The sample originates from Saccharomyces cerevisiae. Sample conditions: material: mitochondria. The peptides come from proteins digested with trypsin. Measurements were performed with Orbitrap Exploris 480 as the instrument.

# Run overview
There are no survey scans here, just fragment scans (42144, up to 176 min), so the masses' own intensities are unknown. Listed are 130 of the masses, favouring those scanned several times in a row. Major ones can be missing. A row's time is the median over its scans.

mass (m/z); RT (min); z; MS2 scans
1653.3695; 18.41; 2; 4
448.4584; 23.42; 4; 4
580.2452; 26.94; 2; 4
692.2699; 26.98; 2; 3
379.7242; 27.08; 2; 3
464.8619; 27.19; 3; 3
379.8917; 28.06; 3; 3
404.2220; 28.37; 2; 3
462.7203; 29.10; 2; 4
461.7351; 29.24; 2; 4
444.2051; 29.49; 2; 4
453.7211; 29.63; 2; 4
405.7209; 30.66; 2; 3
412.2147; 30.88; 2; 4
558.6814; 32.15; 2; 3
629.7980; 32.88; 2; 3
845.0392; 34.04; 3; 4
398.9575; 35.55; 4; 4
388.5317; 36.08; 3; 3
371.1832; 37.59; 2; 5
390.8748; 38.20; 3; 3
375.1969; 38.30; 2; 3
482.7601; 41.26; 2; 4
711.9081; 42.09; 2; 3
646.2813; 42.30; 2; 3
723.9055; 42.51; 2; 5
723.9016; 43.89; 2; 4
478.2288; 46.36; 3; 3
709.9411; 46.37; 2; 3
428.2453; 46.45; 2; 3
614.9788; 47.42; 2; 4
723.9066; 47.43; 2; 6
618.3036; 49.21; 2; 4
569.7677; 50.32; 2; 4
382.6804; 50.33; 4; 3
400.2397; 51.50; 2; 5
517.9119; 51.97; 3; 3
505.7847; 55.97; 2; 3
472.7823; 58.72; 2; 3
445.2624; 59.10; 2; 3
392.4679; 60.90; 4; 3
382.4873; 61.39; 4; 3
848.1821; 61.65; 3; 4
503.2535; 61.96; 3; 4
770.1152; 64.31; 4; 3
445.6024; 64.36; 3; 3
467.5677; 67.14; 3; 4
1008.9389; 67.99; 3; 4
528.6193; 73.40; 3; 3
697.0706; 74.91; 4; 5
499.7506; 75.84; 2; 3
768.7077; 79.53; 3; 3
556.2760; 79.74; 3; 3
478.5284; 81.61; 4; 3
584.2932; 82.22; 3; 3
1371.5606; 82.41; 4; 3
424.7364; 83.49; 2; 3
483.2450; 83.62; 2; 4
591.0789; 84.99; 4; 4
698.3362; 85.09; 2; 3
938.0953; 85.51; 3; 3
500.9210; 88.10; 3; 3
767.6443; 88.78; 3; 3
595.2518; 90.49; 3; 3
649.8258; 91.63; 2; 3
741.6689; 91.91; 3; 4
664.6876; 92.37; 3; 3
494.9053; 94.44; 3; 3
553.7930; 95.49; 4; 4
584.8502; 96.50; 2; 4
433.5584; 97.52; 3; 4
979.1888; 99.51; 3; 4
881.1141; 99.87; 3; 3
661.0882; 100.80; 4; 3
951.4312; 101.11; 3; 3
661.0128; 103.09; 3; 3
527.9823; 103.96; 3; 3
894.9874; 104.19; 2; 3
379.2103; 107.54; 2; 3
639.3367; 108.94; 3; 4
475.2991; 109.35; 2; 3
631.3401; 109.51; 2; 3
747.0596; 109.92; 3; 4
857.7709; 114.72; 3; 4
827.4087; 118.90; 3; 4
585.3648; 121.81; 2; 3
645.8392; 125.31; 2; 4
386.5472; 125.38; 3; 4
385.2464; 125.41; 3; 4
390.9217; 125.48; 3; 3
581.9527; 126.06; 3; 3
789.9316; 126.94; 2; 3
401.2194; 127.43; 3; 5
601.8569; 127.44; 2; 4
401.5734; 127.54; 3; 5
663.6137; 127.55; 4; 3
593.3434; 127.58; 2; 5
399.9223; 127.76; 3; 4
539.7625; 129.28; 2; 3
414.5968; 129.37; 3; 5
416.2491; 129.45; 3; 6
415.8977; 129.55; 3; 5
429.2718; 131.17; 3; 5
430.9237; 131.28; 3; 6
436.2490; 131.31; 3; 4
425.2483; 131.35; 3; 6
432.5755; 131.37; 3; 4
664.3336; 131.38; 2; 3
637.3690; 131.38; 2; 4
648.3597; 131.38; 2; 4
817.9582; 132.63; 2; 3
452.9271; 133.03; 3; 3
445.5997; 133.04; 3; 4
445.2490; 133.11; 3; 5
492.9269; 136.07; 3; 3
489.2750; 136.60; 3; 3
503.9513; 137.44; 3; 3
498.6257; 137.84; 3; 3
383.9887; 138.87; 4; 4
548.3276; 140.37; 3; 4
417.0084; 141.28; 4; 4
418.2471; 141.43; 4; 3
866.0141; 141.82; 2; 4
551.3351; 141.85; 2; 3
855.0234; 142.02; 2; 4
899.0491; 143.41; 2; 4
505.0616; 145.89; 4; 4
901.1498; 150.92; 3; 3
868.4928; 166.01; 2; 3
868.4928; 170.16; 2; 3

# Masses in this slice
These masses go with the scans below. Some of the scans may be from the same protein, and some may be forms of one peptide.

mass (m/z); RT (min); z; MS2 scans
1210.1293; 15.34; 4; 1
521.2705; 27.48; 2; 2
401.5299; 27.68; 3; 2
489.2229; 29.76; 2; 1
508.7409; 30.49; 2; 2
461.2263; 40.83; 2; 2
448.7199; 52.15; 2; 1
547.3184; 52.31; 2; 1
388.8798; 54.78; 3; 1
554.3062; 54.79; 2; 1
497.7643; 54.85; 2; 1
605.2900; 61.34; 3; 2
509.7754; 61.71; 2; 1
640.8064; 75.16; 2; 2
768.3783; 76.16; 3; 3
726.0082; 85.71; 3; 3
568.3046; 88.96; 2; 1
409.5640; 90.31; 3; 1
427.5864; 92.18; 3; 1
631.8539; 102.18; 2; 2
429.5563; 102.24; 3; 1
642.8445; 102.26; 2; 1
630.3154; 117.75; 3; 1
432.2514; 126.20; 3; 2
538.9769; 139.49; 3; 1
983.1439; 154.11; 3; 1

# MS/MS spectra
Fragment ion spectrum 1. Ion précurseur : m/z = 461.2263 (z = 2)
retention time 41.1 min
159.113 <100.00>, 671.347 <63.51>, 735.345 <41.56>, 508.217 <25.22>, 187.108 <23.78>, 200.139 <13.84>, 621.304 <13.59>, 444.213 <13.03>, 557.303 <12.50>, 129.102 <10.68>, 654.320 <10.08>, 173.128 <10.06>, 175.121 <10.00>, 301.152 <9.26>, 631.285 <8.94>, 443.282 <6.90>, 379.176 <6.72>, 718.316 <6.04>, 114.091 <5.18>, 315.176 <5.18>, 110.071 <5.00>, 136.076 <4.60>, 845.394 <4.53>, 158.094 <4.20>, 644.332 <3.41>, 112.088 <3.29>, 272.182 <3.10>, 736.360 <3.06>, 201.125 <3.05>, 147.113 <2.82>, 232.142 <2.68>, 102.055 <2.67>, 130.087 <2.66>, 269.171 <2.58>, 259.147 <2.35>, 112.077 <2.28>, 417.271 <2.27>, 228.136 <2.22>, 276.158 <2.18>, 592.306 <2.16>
Peak identities:
- 175.121: y_1
- 232.142: y_2
- 379.176: y_3
- 508.217: y_4
- 621.304: y_5
- 735.345: y_6
- 187.108: b_2
- 301.152: b_3
- 158.094: y_1-NH3
- 315.176: y_3-CH4SO
- 557.303: y_5-CH4SO
- 671.347: y_6-CH4SO
- 718.316: y_6-NH3
- 159.113: a_2
- 200.139: int. NI-CO
- 228.136: int. NI
- 102.055: imm E
- 112.088: imm R-NH3
What it could be:
* SVNIEM[Oxidation]GR (99%)
Protein: Small ribosomal subunit protein bS18m (RSM18, P40033)

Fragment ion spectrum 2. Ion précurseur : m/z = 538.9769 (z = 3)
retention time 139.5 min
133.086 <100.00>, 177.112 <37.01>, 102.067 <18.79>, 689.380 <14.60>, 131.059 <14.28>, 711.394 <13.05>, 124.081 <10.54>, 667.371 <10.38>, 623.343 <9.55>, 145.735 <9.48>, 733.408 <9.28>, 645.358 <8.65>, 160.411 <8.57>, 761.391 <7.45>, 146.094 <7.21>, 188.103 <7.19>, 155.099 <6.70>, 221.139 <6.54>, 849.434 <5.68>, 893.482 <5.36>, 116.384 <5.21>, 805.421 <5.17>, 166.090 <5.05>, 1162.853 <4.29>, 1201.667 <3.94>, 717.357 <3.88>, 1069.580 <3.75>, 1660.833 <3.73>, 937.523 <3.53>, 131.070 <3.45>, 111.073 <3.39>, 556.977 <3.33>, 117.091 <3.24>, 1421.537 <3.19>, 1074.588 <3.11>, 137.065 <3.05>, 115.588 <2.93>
Peak identities: none made
What it could be: no confident match

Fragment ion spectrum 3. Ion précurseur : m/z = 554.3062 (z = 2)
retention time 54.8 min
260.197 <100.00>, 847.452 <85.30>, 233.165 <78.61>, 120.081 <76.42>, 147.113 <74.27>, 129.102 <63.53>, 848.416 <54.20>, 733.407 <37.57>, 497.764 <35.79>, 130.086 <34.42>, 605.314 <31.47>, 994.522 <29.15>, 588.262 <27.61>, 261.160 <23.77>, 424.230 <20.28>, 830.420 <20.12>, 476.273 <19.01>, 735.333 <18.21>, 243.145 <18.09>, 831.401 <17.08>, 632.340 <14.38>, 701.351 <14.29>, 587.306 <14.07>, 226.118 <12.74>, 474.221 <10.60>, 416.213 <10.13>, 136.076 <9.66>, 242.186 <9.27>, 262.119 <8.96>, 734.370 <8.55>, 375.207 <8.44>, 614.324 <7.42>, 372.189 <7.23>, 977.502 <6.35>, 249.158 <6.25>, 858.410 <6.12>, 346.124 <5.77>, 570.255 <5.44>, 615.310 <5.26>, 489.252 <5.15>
Peak identities:
- 147.113: y_1
- 260.197: y_2
- 476.273: y_4
- 605.314: y_5
- 733.407: y_6
- 847.452: y_7
- 424.230: y_7^2
- 994.522: y_8
- 497.764: y_8^2
- 261.160: b_2
- 375.207: b_3
- 632.340: b_5
- 848.416: b_7
- 129.102: y_1-H2O
- 130.086: y_1-NH3
- 242.186: y_2-H2O
- 587.306: y_5-H2O
- 977.502: y_8-NH3
- 489.252: y_8-NH3^2
- 614.324: b_5-H2O
- 615.310: b_5-NH3
- 233.165: a_2
- 243.145: int. NK
- 262.119: int. FN
- 346.124: int. ETD
- 372.189: int. NKE
- 474.221: int. KETD
- 120.081: imm F
What it could be:
* LFNKETDIK (99%)
Protein: Mitochondrial inner membrane m-AAA protease component YTA10 (AFG3, P39925)

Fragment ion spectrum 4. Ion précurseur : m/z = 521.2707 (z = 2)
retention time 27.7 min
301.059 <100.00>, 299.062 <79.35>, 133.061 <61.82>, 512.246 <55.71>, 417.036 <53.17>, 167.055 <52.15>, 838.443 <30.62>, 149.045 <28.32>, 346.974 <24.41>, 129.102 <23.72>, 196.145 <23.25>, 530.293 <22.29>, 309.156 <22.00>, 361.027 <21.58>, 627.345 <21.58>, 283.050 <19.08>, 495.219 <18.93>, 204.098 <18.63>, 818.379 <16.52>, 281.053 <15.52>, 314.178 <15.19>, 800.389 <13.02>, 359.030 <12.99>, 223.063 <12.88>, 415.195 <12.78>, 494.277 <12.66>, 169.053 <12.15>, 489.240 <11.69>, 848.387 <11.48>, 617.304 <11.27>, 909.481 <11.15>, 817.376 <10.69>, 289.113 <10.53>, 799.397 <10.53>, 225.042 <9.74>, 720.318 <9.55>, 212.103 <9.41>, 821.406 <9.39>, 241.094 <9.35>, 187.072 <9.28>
Peak identities:
- 133.061: y_1
- 204.098: y_2
- 415.195: y_4
- 512.246: y_5
- 530.293: b_5
- 627.345: b_6
- 314.178: b_6^2
- 838.443: b_8
- 909.481: b_9
- 187.072: y_2-NH3
- 495.219: y_5-NH3
- 289.113: int. NSS
- 309.156: int. PPN
What it could be:
* KINSSPPNAN (70%)
Protein: Mitochondrial inner membrane m-AAA protease component YTA10 (AFG3, P39925), if the peptide is right

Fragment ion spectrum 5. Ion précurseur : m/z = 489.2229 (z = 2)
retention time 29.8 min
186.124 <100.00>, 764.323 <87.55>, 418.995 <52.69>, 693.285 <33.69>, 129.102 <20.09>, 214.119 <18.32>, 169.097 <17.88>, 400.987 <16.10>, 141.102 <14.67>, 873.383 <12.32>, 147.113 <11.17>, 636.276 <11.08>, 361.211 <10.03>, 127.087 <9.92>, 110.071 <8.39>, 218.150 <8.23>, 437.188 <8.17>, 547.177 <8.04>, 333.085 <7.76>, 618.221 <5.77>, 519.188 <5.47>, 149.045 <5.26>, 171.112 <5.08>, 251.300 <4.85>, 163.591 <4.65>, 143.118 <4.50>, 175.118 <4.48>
Peak identities:
- 147.113: y_1
- 218.150: y_2
- 361.211: y_3
- 636.276: y_5
- 693.285: y_6
- 764.323: y_7
- 214.119: b_2
- 129.102: y_1-H2O
- 186.124: a_2
- 143.118: int. VA-CO
- 171.112: int. VA
- 333.085: int. GC[Carbamidomethyl]D
What it could be:
* NVAGC[Carbamidomethyl]DE[Methyl]AK (85%)
* NVAGC[Carbamidomethyl]D[Methyl]EAK (5%)
The site of the modification is ambiguous.
Protein: Mitochondrial inner membrane m-AAA protease component YTA10 (AFG3, P39925)

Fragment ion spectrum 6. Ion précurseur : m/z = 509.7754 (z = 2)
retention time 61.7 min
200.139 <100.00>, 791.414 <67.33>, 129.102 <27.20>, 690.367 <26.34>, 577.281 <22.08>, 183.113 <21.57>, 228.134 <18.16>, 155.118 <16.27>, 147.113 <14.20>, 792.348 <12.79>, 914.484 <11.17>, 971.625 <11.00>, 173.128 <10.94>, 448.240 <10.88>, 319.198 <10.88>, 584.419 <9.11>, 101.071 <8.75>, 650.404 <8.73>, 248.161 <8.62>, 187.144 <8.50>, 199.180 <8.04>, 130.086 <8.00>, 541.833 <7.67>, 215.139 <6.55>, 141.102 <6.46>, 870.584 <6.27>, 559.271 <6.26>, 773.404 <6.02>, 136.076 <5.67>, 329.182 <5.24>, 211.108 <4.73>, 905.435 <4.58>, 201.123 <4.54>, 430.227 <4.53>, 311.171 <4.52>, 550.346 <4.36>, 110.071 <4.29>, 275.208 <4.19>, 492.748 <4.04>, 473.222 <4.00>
Peak identities:
- 147.113: y_1
- 248.161: y_2
- 319.198: y_3
- 448.240: y_4
- 577.281: y_5
- 690.367: y_6
- 791.414: y_7
- 228.134: b_2
- 329.182: b_3
- 129.102: y_1-H2O
- 130.086: y_1-NH3
- 430.227: y_4-H2O
- 559.271: y_5-H2O
- 773.404: y_7-H2O
- 211.108: b_2-NH3
- 311.171: b_3-H2O
- 200.139: a_2
- 187.144: int. LT-CO
- 215.139: int. LT
- 473.222: int. TIEE
What it could be:
* NLTIEEATK (99%)
Protein: Peroxisomal catalase A (CTA1, P15202)

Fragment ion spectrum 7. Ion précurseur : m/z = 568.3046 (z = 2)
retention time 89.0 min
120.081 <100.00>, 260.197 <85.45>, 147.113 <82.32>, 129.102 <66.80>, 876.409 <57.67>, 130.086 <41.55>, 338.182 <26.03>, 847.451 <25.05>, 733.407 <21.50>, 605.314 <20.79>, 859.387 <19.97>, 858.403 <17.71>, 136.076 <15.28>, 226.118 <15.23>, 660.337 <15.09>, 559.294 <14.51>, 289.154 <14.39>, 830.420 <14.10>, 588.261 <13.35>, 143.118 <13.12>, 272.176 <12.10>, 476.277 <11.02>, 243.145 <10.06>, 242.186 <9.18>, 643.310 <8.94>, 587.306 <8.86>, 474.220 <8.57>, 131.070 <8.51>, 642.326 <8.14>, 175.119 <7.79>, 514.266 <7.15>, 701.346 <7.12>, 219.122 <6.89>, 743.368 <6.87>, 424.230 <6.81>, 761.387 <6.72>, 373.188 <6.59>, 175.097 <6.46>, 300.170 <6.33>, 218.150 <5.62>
Compared with scan 3, this peptide measures about 28.00 Da heavier. Recurring here: that scan's y_1, y_2, y_4, y_5, y_6, y_7 and y_7^2. Moved by the same mass: that scan's b_2 to 289.154, b_5 to 660.337, b_7 to 876.409.
Peak identities:
- 147.113: y_1
- 260.197: y_2
- 476.277: y_4
- 605.314: y_5
- 733.407: y_6
- 847.451: y_7
- 424.230: y_7^2
- 289.154: b_2
- 660.337: b_5
- 761.387: b_6
- 876.409: b_7
- 129.102: y_1-H2O
- 130.086: y_1-NH3
- 242.186: y_2-H2O
- 587.306: y_5-H2O
- 830.420: y_7-NH3
- 514.266: b_4-NH3
- 642.326: b_5-H2O
- 643.310: b_5-NH3
- 743.368: b_6-H2O
- 858.403: b_7-H2O
- 859.387: b_7-NH3
- 559.294: precursor-H2O^2
- 243.145: int. NK
- 474.220: int. KETD
- 120.081: imm F
What it could be:
* [Formyl]-LFNKETDIK (90%)
Protein: Mitochondrial inner membrane m-AAA protease component YTA10 (AFG3, P39925)

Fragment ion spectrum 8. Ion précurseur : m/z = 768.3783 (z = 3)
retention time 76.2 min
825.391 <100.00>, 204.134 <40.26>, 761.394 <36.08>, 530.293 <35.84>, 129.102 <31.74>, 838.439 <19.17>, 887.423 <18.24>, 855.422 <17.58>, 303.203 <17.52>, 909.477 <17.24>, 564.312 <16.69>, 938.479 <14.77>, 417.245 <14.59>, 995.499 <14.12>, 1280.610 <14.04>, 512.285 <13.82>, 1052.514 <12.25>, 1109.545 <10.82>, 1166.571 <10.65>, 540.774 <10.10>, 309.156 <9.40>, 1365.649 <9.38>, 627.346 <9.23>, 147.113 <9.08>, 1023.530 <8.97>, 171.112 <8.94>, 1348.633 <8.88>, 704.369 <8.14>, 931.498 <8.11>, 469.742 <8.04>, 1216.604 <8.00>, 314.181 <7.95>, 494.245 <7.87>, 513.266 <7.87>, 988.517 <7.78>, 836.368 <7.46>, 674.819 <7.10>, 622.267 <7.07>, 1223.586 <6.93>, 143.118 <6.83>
Peak identities:
- 147.113: y_1
- 204.134: y_2
- 303.203: y_3
- 417.245: y_4
- 564.312: y_5
- 825.391: y_8
- 938.479: y_9
- 469.742: y_9^2
- 995.499: y_10
- 1052.514: y_11
- 1109.545: y_12
- 1166.571: y_13
- 1223.586: y_14
- 1280.610: y_15
- 887.423: y_20^2
- 530.293: b_5
- 627.346: b_6
- 314.181: b_6^2
- 838.439: b_8
- 909.477: b_9
- 1023.530: b_10
- 540.774: b_11^2
- 1365.649: b_16
- 129.102: y_1-H2O
- 704.369: y_7-CH4SO
- 761.394: y_8-CH4SO
- 931.498: y_10-CH4SO
- 988.517: y_11-CH4SO
- 1216.604: y_15-CH4SO
- 855.422: y_20-CH4SO^2
- 512.285: b_5-H2O
- 513.266: b_5-NH3
- 1348.633: b_16-NH3
- 674.819: b_16-NH3^2
- 143.118: int. GL-CO
- 171.112: int. GL
- 309.156: int. PPN
What it could be:
* KINSSPPNANGGGGGGLGGM[Oxidation]FNVGK (99%)
Protein: Mitochondrial inner membrane m-AAA protease component YTA10 (AFG3, P39925)

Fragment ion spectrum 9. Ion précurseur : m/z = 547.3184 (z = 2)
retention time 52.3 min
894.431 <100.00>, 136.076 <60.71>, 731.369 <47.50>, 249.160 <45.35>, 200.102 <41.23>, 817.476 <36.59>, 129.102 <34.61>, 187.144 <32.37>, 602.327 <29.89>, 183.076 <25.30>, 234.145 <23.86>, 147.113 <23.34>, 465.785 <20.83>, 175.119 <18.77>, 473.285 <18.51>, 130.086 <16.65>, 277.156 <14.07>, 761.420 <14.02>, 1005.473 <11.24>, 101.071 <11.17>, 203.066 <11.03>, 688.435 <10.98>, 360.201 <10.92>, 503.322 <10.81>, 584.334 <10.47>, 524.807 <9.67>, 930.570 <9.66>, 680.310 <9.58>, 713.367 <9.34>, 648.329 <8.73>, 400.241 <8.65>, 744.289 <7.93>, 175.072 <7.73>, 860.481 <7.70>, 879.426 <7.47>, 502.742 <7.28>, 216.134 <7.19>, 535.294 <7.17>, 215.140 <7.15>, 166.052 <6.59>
Peak identities:
- 147.113: y_1
- 234.145: y_2
- 503.322: y_5
- 688.435: y_6
- 817.476: y_7
- 930.570: y_8
- 465.785: y_8^2
- 277.156: b_2
- 648.329: b_5
- 761.420: b_6
- 860.481: b_7
- 129.102: y_1-H2O
- 130.086: y_1-NH3
- 216.134: y_2-H2O
- 215.140: y_4-NH3^2
- 400.241: y_7-H2O^2
- 249.160: a_2
- 136.076: imm Y
What it could be:
* YLEK[Carbamidomethyl]GLVSK (75%)
Protein: Mitochondrial inner membrane m-AAA protease component YTA10 (AFG3, P39925), if the peptide is right

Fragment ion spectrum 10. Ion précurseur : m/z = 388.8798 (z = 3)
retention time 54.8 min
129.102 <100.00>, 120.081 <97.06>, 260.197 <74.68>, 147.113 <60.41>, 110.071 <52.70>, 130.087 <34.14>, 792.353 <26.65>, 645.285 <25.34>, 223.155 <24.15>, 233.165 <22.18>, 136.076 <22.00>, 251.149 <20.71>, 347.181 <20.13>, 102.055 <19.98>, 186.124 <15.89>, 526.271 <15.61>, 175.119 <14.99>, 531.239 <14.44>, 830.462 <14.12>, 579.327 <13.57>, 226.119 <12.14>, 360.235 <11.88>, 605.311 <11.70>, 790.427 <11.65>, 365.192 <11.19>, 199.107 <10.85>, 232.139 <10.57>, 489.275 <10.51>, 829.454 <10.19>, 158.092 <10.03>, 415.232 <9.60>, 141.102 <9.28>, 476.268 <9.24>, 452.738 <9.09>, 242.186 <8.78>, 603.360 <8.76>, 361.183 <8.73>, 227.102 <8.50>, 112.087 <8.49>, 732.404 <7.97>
Against scan 3, this peptide measures about 57.02 Da heavier. Shared peaks include that scan's y_1, y_2, y_4 and y_5. Moved by the same mass, divided by the ion's charge: scan 3's y_6 to 790.427, y_7^2 to 452.738, y_8^2 to 526.271.
Peak identities:
- 147.113: y_1
- 260.197: y_2
- 476.268: y_4
- 605.311: y_5
- 790.427: y_6
- 452.738: y_7^2
- 526.271: y_8^2
- 129.102: y_1-H2O
- 130.087: y_1-NH3
- 242.186: y_2-H2O
- 233.165: a_2
- 531.239: int. K[Carbamidomethyl]ETD
- 102.055: imm E
- 120.081: imm F
What it could be:
* LFNK[Carbamidomethyl]ETDIK (75%)
Protein: Mitochondrial inner membrane m-AAA protease component YTA10 (AFG3, P39925), if the peptide is right

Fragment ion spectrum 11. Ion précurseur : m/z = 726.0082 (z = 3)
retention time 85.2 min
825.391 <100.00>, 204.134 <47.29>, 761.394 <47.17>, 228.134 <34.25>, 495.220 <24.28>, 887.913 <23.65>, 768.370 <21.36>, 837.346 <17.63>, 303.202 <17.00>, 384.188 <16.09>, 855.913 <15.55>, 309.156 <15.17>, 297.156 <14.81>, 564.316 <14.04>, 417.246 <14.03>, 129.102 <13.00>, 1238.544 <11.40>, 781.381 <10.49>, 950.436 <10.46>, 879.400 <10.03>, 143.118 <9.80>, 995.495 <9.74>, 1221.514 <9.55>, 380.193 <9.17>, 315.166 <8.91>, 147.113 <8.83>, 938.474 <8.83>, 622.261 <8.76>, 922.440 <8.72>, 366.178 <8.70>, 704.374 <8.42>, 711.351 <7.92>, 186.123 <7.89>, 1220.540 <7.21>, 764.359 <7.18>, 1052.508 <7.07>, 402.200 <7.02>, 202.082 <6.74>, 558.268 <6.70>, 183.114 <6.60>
Relative to scan 8, this peptide measures about 127.11 Da lighter. Shared peaks include that scan's y_2, y_3, y_4, y_5, y_8, y_9, y_10 and y_11. Shifted by that mass: scan 8's b_16 to 1238.544 (b_15 here).
Peak identities:
- 147.113: y_1
- 204.134: y_2
- 303.202: y_3
- 417.246: y_4
- 564.316: y_5
- 711.351: y_6
- 768.370: y_7
- 825.391: y_8
- 938.474: y_9
- 995.495: y_10
- 1052.508: y_11
- 887.913: y_20^2
- 228.134: b_2
- 315.166: b_3
- 402.200: b_4
- 781.381: b_8
- 1238.544: b_15
- 129.102: y_1-H2O
- 186.123: y_2-H2O
- 704.374: y_7-CH4SO
- 761.394: y_8-CH4SO
- 855.913: y_20-CH4SO^2
- 297.156: b_3-H2O
- 384.188: b_4-H2O
- 764.359: b_8-NH3
- 1220.540: b_15-H2O
- 1221.514: b_15-NH3
- 202.082: int. NS
- 309.156: int. PPN
- 380.193: int. PPNA
- 495.220: int. PPNAN[Deamidated]
What it could be:
* INSSPPNAN[Deamidated]GGGGGGLGGM[Oxidation]FNVGK (85%)
Protein: Mitochondrial inner membrane m-AAA protease component YTA10 (AFG3, P39925)

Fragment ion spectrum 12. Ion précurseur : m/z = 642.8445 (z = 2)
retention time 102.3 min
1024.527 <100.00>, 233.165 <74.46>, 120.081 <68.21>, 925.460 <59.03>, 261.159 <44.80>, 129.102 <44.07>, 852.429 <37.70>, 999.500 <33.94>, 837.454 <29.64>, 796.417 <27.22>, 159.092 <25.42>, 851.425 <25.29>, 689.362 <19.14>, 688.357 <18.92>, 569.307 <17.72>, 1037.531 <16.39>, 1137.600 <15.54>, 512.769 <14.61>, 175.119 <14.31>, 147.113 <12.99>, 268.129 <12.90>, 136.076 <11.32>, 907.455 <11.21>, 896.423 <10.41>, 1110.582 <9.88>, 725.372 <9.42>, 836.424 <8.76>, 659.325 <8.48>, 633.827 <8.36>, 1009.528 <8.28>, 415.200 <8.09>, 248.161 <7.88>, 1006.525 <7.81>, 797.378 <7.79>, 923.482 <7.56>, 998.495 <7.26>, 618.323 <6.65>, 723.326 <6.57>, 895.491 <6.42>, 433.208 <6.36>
Peak identities:
- 147.113: y_1
- 248.161: y_2
- 725.372: y_6
- 796.417: y_7
- 925.460: y_8
- 1024.527: y_9
- 512.769: y_9^2
- 1137.600: y_10
- 569.307: y_10^2
- 261.159: b_2
- 923.482: b_8
- 1037.531: b_9
- 129.102: y_1-H2O
- 907.455: y_8-H2O
- 1006.525: y_9-H2O
- 233.165: a_2
- 895.491: a_8
- 1009.528: a_9
- 120.081: imm F
What it could be:
* FLVEAELVNTK plus a sodium ion in place of a proton (+21.982 Da), site not determined (90%)
Protein: Mitochondrial inner membrane m-AAA protease component YTA10 (AFG3, P39925)

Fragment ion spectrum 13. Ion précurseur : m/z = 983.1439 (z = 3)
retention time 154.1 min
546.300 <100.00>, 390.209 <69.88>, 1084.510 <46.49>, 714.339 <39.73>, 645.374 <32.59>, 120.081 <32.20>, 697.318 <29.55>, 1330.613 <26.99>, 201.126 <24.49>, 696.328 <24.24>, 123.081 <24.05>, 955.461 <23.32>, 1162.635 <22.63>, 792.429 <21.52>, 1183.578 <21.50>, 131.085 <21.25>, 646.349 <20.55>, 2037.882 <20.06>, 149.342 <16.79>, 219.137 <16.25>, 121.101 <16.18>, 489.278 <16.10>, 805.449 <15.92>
Peak identities:
- 390.209: y_4
- 489.278: y_5
- 546.300: y_6
- 645.374: y_7
- 792.429: y_8
- 955.461: y_9
- 1084.510: y_10
- 1183.578: y_11
- 714.339: b_8
- 696.328: b_8-H2O
- 697.318: b_8-NH3
- 120.081: imm F
What it could be:
* ATAGEANVPFLSVSGSEFVEM[Dioxidation]FVGVGASR (40%)
Protein: Mitochondrial inner membrane m-AAA protease component YTA10 (AFG3, P39925), if the peptide is right

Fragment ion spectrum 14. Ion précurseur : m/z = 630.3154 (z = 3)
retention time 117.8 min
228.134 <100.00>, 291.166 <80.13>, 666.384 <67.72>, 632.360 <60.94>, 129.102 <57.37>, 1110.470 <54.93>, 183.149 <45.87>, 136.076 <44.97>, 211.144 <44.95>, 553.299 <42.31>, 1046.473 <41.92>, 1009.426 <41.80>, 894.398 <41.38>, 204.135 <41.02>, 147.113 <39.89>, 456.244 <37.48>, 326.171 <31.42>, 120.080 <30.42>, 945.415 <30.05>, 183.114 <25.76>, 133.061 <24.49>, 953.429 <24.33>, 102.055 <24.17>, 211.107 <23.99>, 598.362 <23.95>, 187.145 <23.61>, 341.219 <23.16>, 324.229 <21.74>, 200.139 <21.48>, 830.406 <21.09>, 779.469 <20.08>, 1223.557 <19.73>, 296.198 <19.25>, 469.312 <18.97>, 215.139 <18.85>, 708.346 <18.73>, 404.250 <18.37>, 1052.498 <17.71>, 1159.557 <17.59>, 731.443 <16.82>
Peak identities:
- 147.113: y_1
- 204.135: y_2
- 291.166: y_3
- 404.250: y_4
- 894.398: y_8
- 1009.426: y_9
- 1110.470: y_10
- 1223.557: y_11
- 228.134: b_2
- 341.219: b_3
- 456.244: b_4
- 553.299: b_5
- 666.384: b_6
- 779.469: b_7
- 129.102: y_1-H2O
- 830.406: y_8-CH4SO
- 1046.473: y_10-CH4SO
- 1159.557: y_11-CH4SO
- 708.346: y_13-H2O^2
- 211.107: b_2-NH3
- 200.139: a_2
- 183.149: int. PL-CO
- 187.145: int. LT-CO
- 211.144: int. PL
- 215.139: int. LT
- 324.229: int. PLL
- 326.171: int. LDP
What it could be:
* LNLDPLLTDDM[Oxidation]NNLSGK (99%)
Protein: Mitochondrial inner membrane m-AAA protease component YTA10 (AFG3, P39925)

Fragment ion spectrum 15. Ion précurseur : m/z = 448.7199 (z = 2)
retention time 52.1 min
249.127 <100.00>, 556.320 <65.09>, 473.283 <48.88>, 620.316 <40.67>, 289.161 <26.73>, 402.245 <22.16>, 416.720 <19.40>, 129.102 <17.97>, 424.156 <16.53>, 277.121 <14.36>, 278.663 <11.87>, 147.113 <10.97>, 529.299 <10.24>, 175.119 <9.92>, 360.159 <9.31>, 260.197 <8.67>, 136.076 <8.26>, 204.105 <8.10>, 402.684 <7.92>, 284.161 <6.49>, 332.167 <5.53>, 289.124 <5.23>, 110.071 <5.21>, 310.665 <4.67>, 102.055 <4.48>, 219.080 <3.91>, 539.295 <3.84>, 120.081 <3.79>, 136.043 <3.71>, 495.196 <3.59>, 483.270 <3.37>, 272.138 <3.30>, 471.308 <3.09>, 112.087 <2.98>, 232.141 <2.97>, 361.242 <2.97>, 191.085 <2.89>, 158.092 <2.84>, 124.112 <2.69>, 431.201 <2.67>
Peak identities:
- 175.119: y_1
- 232.141: y_2
- 289.161: y_3
- 402.245: y_4
- 473.283: y_5
- 620.316: y_6
- 310.665: y_6^2
- 277.121: b_2
- 424.156: b_3
- 495.196: b_4
- 158.092: y_1-NH3
- 272.138: y_3-NH3
- 556.320: y_6-CH4SO
- 278.663: y_6-CH4SO^2
- 360.159: b_3-CH4SO
- 136.043: a_1
- 249.127: a_2
- 416.720: precursor-CH4SO^2
- 191.085: int. M[Oxidation]A-CO
- 219.080: int. M[Oxidation]A
- 112.087: imm R-NH3
What it could be:
* M[Dioxidation]IM[Oxidation]ALGGR (85%)
Protein: Mitochondrial inner membrane m-AAA protease component YTA10 (AFG3, P39925)

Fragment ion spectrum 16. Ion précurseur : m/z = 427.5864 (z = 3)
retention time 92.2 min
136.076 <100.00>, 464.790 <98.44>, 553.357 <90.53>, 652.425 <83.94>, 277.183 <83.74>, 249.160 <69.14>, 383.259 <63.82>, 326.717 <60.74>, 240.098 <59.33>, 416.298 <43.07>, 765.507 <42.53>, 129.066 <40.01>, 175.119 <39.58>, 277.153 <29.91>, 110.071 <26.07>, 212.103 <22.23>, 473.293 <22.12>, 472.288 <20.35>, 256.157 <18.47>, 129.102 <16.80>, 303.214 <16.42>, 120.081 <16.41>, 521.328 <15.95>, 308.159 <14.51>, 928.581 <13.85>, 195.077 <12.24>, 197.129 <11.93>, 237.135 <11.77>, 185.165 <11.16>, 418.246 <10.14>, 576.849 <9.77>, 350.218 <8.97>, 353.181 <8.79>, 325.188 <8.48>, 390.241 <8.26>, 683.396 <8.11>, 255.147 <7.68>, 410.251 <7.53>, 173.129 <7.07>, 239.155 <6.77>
Peak identities:
- 175.119: y_1
- 303.214: y_2
- 416.298: y_3
- 553.357: y_4
- 277.183: y_4^2
- 652.425: y_5
- 326.717: y_5^2
- 765.507: y_6
- 383.259: y_6^2
- 928.581: y_7
- 464.790: y_7^2
- 521.328: y_8^2
- 240.098: b_2
- 353.181: b_3
- 576.849: y_9-NH3^2
- 212.103: a_2
- 325.188: a_3
- 237.135: int. VH
- 249.160: int. IY-CO
- 277.153: int. IY
- 350.218: int. LVH
- 390.241: int. IYL
- 110.071: imm H
- 136.076: imm Y
What it could be:
* [Gln->pyro-Glu]-QQIYLVHLKR (99%)
Protein: Mitochondrial inner membrane m-AAA protease component YTA10 (AFG3, P39925)

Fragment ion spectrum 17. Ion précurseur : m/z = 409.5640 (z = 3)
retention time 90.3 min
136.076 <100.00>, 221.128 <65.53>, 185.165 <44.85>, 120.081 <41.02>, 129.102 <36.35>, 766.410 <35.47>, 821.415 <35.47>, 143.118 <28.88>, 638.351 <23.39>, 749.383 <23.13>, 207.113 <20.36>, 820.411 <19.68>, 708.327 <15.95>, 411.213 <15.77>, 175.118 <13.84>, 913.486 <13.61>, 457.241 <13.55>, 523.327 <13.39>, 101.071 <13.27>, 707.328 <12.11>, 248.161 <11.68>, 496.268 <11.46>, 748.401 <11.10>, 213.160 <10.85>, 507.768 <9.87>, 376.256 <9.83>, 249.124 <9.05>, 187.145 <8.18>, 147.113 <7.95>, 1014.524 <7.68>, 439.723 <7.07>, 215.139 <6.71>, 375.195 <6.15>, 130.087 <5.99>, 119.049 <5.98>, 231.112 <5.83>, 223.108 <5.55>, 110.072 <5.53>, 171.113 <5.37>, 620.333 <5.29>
Peak identities:
- 147.113: y_1
- 248.161: y_2
- 376.256: y_3
- 523.327: y_4
- 638.351: y_5
- 766.410: y_6
- 913.486: y_7
- 457.241: y_7^2
- 1014.524: y_8
- 507.768: y_8^2
- 213.160: b_2
- 129.102: y_1-H2O
- 130.087: y_1-NH3
- 620.333: y_5-H2O
- 748.401: y_6-H2O
- 749.383: y_6-NH3
- 375.195: y_6-NH3^2
- 185.165: a_2
- 101.071: imm Q
- 120.081: imm F
What it could be:
* VLTFQDFKTK (99%)
Protein: Mitochondrial inner membrane m-AAA protease component YTA10 (AFG3, P39925)

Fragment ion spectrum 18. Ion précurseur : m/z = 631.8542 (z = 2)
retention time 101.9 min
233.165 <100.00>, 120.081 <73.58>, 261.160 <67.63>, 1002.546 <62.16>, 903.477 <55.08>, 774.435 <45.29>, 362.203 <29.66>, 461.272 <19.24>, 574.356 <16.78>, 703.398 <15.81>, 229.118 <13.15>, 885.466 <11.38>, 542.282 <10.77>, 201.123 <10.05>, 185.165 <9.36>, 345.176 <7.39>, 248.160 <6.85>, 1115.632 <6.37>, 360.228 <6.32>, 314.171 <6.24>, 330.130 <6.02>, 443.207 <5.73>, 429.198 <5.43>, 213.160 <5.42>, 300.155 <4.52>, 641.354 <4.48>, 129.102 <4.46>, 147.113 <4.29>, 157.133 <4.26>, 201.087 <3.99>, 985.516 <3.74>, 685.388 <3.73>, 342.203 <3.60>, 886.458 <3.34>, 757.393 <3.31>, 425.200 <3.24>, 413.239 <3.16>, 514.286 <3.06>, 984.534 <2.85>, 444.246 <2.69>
Relative to scan 12, this peptide measures about 21.98 Da lighter. Shared peaks include scan 12's b_2, y_1 and y_2. Shifted by that mass: that scan's y_6 to 703.398, y_7 to 774.435, y_8 to 903.477, y_9 to 1002.546, y_10 to 1115.632.
Peak identities:
- 147.113: y_1
- 248.160: y_2
- 362.203: y_3
- 461.272: y_4
- 574.356: y_5
- 703.398: y_6
- 774.435: y_7
- 903.477: y_8
- 1002.546: y_9
- 1115.632: y_10
- 261.160: b_2
- 360.228: b_3
- 129.102: y_1-H2O
- 345.176: y_3-NH3
- 444.246: y_4-NH3
- 685.388: y_6-H2O
- 885.466: y_8-H2O
- 886.458: y_8-NH3
- 984.534: y_9-H2O
- 985.516: y_9-NH3
- 233.165: a_2
- 185.165: int. LV-CO
- 201.087: int. EA
- 201.123: int. VE-CO
- 213.160: int. LV
- 229.118: int. VE
- 300.155: int. VEA
- 314.171: int. AEL
- 330.130: int. EAE
- 342.203: int. LVE
- 413.239: int. LVEA
- 429.198: int. VEAE
- 120.081: imm F
What it could be:
* FLVEAELVNTK (99%)
Protein: Mitochondrial inner membrane m-AAA protease component YTA10 (AFG3, P39925)

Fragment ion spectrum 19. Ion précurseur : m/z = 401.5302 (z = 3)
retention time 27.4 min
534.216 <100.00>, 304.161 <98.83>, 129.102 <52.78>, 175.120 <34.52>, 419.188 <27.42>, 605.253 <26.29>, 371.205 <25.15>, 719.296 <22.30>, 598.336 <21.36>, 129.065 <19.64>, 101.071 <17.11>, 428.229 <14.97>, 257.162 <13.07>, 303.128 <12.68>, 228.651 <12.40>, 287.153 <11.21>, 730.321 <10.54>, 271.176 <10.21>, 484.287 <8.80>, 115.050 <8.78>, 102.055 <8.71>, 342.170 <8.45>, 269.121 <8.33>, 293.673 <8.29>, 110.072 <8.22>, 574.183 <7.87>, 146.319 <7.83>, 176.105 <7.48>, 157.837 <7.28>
Peak identities:
- 175.120: y_1
- 304.161: y_2
- 419.188: y_3
- 534.216: y_4
- 605.253: y_5
- 303.128: y_5^2
- 719.296: y_7
- 371.205: b_5
- 484.287: b_6
- 598.336: b_8
- 101.071: int. GA-CO
- 115.050: int. GG
- 129.065: int. GA
- 102.055: imm E
What it could be:
* GKGGALGGAN[Deamidated]DER (98%)
Protein: Mitochondrial inner membrane m-AAA protease component YTA10 (AFG3, P39925)

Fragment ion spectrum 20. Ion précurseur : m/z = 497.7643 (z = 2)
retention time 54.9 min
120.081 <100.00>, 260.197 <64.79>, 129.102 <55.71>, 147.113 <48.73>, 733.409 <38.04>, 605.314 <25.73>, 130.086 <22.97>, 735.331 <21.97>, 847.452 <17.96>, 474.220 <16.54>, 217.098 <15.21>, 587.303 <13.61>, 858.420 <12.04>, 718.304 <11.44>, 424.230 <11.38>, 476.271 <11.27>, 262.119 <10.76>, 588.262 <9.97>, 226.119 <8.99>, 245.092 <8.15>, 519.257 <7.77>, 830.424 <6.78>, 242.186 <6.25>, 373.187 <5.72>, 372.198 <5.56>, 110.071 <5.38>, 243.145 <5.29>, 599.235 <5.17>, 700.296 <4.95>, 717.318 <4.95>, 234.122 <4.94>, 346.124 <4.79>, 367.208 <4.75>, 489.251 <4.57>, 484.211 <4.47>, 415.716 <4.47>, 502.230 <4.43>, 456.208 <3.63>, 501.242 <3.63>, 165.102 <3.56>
Relative to scan 3, this peptide measures about 113.08 Da lighter. Recurring here: scan 3's y_1, y_2, y_4, y_5, y_6, y_7 and y_7^2. Moved by the same mass: scan 3's b_3 to 262.119 (b_2 here), b_5 to 519.257 (b_4 here), b_7 to 735.331 (b_6 here).
Peak identities:
- 147.113: y_1
- 260.197: y_2
- 476.271: y_4
- 605.314: y_5
- 733.409: y_6
- 367.208: y_6^2
- 847.452: y_7
- 424.230: y_7^2
- 262.119: b_2
- 519.257: b_4
- 735.331: b_6
- 129.102: y_1-H2O
- 130.086: y_1-NH3
- 242.186: y_2-H2O
- 587.303: y_5-H2O
- 830.424: y_7-NH3
- 415.716: y_7-NH3^2
- 245.092: b_2-NH3
- 373.187: b_3-NH3
- 501.242: b_4-H2O
- 502.230: b_4-NH3
- 717.318: b_6-H2O
- 718.304: b_6-NH3
- 234.122: a_2
- 489.251: precursor-NH3^2
- 243.145: int. NK
- 346.124: int. ETD
- 474.220: int. KETD
- 120.081: imm F
What it could be:
* FNKETDIK (99%)
Protein: Mitochondrial inner membrane m-AAA protease component YTA10 (AFG3, P39925)

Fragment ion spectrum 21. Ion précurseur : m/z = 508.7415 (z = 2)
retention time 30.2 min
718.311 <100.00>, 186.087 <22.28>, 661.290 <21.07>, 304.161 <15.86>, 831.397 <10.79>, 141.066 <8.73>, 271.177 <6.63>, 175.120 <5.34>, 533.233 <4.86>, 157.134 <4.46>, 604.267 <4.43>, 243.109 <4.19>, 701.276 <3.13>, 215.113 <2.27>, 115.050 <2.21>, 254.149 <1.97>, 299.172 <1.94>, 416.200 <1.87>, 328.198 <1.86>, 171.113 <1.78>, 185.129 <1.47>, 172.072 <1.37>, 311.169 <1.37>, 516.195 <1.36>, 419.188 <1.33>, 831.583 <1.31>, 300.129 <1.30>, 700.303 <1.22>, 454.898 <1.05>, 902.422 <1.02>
Against scan 19, the neutral mass is about 186.10 Da lighter. Shared peaks include scan 19's y_1, y_2 and y_3.
Peak identities:
- 175.120: y_1
- 304.161: y_2
- 419.188: y_3
- 533.233: y_4
- 604.267: y_5
- 661.290: y_6
- 718.311: y_7
- 831.397: y_8
- 416.200: y_8^2
- 115.050: b_2
- 186.087: b_3
- 299.172: b_4
- 700.303: y_7-H2O
- 271.177: a_4
- 157.134: int. AL-CO
- 171.113: int. LG
- 185.129: int. AL
- 243.109: int. GAN
- 300.129: int. GGAN
What it could be:
* GGALGGANDER (99%)
Protein: Mitochondrial inner membrane m-AAA protease component YTA10 (AFG3, P39925)

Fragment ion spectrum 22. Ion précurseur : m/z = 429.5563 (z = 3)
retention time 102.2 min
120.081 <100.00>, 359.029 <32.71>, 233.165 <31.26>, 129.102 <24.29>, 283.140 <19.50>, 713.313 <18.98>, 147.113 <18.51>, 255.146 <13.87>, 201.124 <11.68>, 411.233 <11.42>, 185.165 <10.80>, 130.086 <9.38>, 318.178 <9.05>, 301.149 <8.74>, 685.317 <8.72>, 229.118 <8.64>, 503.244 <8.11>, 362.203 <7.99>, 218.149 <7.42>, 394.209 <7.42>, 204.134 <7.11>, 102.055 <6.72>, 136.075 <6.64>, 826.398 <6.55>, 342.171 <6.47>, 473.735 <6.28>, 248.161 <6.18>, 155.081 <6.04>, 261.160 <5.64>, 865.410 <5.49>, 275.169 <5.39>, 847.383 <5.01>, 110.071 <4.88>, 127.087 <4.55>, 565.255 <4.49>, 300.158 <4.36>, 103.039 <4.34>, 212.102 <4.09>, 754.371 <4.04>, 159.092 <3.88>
Compared with scan 18, the neutral mass is about 23.95 Da heavier. The peaks in common include that scan's b_2, y_1, y_2 and y_3.
Peak identities:
- 147.113: y_1
- 248.161: y_2
- 362.203: y_3
- 261.160: b_2
- 713.313: b_6
- 826.398: b_7
- 129.102: y_1-H2O
- 130.086: y_1-NH3
- 233.165: a_2
- 685.317: a_6
- 102.055: imm E
- 120.081: imm F
What it could be:
* FLVEAELVNTK plus an aluminium ion in place of three protons (+23.958 Da), site not determined (90%)
Protein: Mitochondrial inner membrane m-AAA protease component YTA10 (AFG3, P39925)

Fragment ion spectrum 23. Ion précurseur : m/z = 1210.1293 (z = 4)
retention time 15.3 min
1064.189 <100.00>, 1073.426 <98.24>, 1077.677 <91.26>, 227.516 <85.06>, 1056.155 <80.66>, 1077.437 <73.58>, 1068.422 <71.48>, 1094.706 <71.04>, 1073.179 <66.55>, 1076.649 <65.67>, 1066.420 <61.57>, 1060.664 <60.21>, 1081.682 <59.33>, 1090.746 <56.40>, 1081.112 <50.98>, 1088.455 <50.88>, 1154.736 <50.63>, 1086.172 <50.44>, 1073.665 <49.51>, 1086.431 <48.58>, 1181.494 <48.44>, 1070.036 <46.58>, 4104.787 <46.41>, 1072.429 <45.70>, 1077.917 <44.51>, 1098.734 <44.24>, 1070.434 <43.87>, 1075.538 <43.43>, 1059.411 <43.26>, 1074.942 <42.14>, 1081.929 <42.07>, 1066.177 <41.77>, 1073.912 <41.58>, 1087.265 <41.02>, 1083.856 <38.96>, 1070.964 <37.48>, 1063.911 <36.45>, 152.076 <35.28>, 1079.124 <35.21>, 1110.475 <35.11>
Peak identities: none made
What it could be: unidentified

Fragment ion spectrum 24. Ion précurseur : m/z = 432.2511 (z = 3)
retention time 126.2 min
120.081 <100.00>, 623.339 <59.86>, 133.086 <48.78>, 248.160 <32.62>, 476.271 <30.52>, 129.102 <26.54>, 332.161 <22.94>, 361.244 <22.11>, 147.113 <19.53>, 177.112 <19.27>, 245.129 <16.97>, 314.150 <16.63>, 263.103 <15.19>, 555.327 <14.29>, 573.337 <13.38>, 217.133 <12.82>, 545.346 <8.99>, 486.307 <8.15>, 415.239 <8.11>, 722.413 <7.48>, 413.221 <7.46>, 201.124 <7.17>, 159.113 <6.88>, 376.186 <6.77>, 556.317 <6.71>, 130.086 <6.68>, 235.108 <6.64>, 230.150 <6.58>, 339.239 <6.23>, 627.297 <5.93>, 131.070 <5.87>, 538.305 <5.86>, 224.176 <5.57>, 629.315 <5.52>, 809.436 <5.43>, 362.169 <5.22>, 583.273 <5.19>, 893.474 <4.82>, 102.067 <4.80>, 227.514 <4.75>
Peak identities:
- 147.113: y_1
- 248.160: y_2
- 361.244: y_3
- 476.271: y_4
- 623.339: y_5
- 722.413: y_6
- 809.436: y_7
- 339.239: b_3
- 486.307: b_4
- 573.337: b_5
- 129.102: y_1-H2O
- 130.086: y_1-NH3
- 230.150: y_2-H2O
- 224.176: b_2-H2O
- 555.327: b_5-H2O
- 556.317: b_5-NH3
- 545.346: a_5
- 217.133: int. PF-CO
- 235.108: int. FS
- 245.129: int. PF
- 263.103: int. FD
- 314.150: int. PFS-H2O
- 332.161: int. PFS
- 362.169: int. VFD
- 376.186: int. FDL
- 120.081: imm F
What it could be:
* KLPFSVFDLTK (99%)
Protein: Peroxisomal catalase A (CTA1, P15202)

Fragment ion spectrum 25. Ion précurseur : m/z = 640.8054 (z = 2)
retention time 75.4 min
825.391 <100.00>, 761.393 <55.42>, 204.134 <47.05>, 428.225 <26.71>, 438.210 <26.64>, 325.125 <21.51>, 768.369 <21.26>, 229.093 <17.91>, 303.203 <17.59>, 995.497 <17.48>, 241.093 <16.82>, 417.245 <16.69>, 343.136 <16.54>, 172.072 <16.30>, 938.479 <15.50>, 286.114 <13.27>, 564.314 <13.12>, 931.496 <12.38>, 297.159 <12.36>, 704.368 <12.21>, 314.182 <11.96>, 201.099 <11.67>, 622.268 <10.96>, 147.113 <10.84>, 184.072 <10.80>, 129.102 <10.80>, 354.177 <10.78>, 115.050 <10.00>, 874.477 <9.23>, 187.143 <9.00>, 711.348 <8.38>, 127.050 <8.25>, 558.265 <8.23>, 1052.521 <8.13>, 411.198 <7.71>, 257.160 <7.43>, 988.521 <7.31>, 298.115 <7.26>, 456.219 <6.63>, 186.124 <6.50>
Against scan 8, this peptide measures about 1022.52 Da lighter. Recurring here: scan 8's y_2, y_3, y_4, y_5, y_8, y_9, y_10 and y_11. Shifted by that mass: that scan's b_16 to 343.136 (b_6 here).
Peak identities:
- 147.113: y_1
- 204.134: y_2
- 303.203: y_3
- 417.245: y_4
- 564.314: y_5
- 711.348: y_6
- 768.369: y_7
- 825.391: y_8
- 938.479: y_9
- 995.497: y_10
- 1052.521: y_11
- 115.050: b_2
- 172.072: b_3
- 229.093: b_4
- 286.114: b_5
- 343.136: b_6
- 456.219: b_7
- 129.102: y_1-H2O
- 186.124: y_2-H2O
- 704.368: y_7-CH4SO
- 761.393: y_8-CH4SO
- 874.477: y_9-CH4SO
- 931.496: y_10-CH4SO
- 988.521: y_11-CH4SO
- 325.125: b_6-H2O
- 438.210: b_7-H2O
- 201.099: a_4
- 428.225: a_7
What it could be:
* GGGGGGLGGM[Oxidation]FNVGK (99%)
Protein: Mitochondrial inner membrane m-AAA protease component YTA10 (AFG3, P39925)

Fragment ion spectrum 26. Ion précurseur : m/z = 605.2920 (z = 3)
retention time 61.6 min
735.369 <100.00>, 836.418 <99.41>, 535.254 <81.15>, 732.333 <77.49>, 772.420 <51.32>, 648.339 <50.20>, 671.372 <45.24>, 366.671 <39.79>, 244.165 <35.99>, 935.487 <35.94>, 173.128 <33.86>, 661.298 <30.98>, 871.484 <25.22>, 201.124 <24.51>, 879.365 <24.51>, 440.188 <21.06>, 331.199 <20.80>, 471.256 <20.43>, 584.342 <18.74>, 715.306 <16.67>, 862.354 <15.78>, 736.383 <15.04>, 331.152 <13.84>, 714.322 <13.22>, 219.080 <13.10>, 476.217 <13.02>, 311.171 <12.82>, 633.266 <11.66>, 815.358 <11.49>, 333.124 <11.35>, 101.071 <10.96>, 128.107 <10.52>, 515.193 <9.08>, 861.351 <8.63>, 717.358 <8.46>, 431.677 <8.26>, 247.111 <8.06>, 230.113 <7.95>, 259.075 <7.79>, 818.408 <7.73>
Peak identities:
- 244.165: y_2
- 331.199: y_3
- 535.254: y_5
- 648.339: y_6
- 735.369: y_7
- 836.418: y_8
- 935.487: y_9
- 201.124: b_2
- 879.365: b_8
- 471.256: y_5-CH4SO
- 584.342: y_6-CH4SO
- 671.372: y_7-CH4SO
- 717.358: y_7-H2O
- 772.420: y_8-CH4SO
- 818.408: y_8-H2O
- 871.484: y_9-CH4SO
- 311.171: b_3-H2O
- 861.351: b_8-H2O
- 173.128: a_2
- 230.113: int. TQ
- 101.071: imm Q
What it could be:
* VTQMANAM[Dioxidation]VTSLGM[Oxidation]SPK (45%)
* VTQM[Dioxidation]ANAMVTSLGM[Oxidation]SPK (40%)
The site of the modification is ambiguous.
Protein: Mitochondrial inner membrane m-AAA protease component YTA10 (AFG3, P39925)

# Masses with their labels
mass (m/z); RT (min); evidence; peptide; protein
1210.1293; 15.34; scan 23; not assigned; -
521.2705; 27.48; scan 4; KINSSPPNAN (uncertain); AFG3, if the peptide is right
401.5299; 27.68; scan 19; GKGGALGGAN[Deamidated]DER; AFG3
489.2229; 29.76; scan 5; NVAGC[Carbamidomethyl]DE[Methyl]AK (site uncertain); AFG3
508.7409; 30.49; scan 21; GGALGGANDER; AFG3
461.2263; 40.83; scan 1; SVNIEM[Oxidation]GR; RSM18
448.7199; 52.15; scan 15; M[Dioxidation]IM[Oxidation]ALGGR; AFG3
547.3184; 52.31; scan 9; YLEK[Carbamidomethyl]GLVSK (uncertain); AFG3, if the peptide is right
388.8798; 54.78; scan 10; LFNK[Carbamidomethyl]ETDIK (uncertain); AFG3, if the peptide is right
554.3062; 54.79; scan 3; LFNKETDIK; AFG3
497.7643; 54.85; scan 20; FNKETDIK; AFG3
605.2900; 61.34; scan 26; VTQMANAM[Dioxidation]VTSLGM[Oxidation]SPK (site uncertain); AFG3
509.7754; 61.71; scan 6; NLTIEEATK; CTA1
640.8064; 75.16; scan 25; GGGGGGLGGM[Oxidation]FNVGK; AFG3
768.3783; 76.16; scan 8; KINSSPPNANGGGGGGLGGM[Oxidation]FNVGK; AFG3
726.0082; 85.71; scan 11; INSSPPNAN[Deamidated]GGGGGGLGGM[Oxidation]FNVGK; AFG3
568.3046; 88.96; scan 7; [Formyl]-LFNKETDIK; AFG3
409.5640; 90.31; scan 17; VLTFQDFKTK; AFG3
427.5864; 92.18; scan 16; [Gln->pyro-Glu]-QQIYLVHLKR; AFG3
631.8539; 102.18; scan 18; FLVEAELVNTK; AFG3
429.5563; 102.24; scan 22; FLVEAELVNTK + an aluminium ion in place of three protons (+23.958 Da) (site open); AFG3
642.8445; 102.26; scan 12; FLVEAELVNTK + a sodium ion in place of a proton (+21.982 Da) (site open); AFG3
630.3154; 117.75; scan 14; LNLDPLLTDDM[Oxidation]NNLSGK; AFG3
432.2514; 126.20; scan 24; KLPFSVFDLTK; CTA1
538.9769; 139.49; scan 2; not assigned; -
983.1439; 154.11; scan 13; ATAGEANVPFLSVSGSEFVEM[Dioxidation]FVGVGASR (only a guess); AFG3, if the peptide is right

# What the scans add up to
- Scans 3, 5, 7, 8, 11, 12, 14, 15, 16, 17, 18, 19, 20, 21, 22, 25 and 26: 14 peptides of Mitochondrial inner membrane m-AAA protease component YTA10 (AFG3, P39925). These scans cover residues 147-156, 172-182, 247-271, 276-284, 289-297, 397-409, 466-492, 610-617 and 638-654 of its 761 residues. Scans 4, 9, 10 and 13 may belong here too.
- Scans 6 and 24: 2 peptides of Peroxisomal catalase A (CTA1, P15202). These scans cover residues 241-249 and 288-298 of its 515 residues.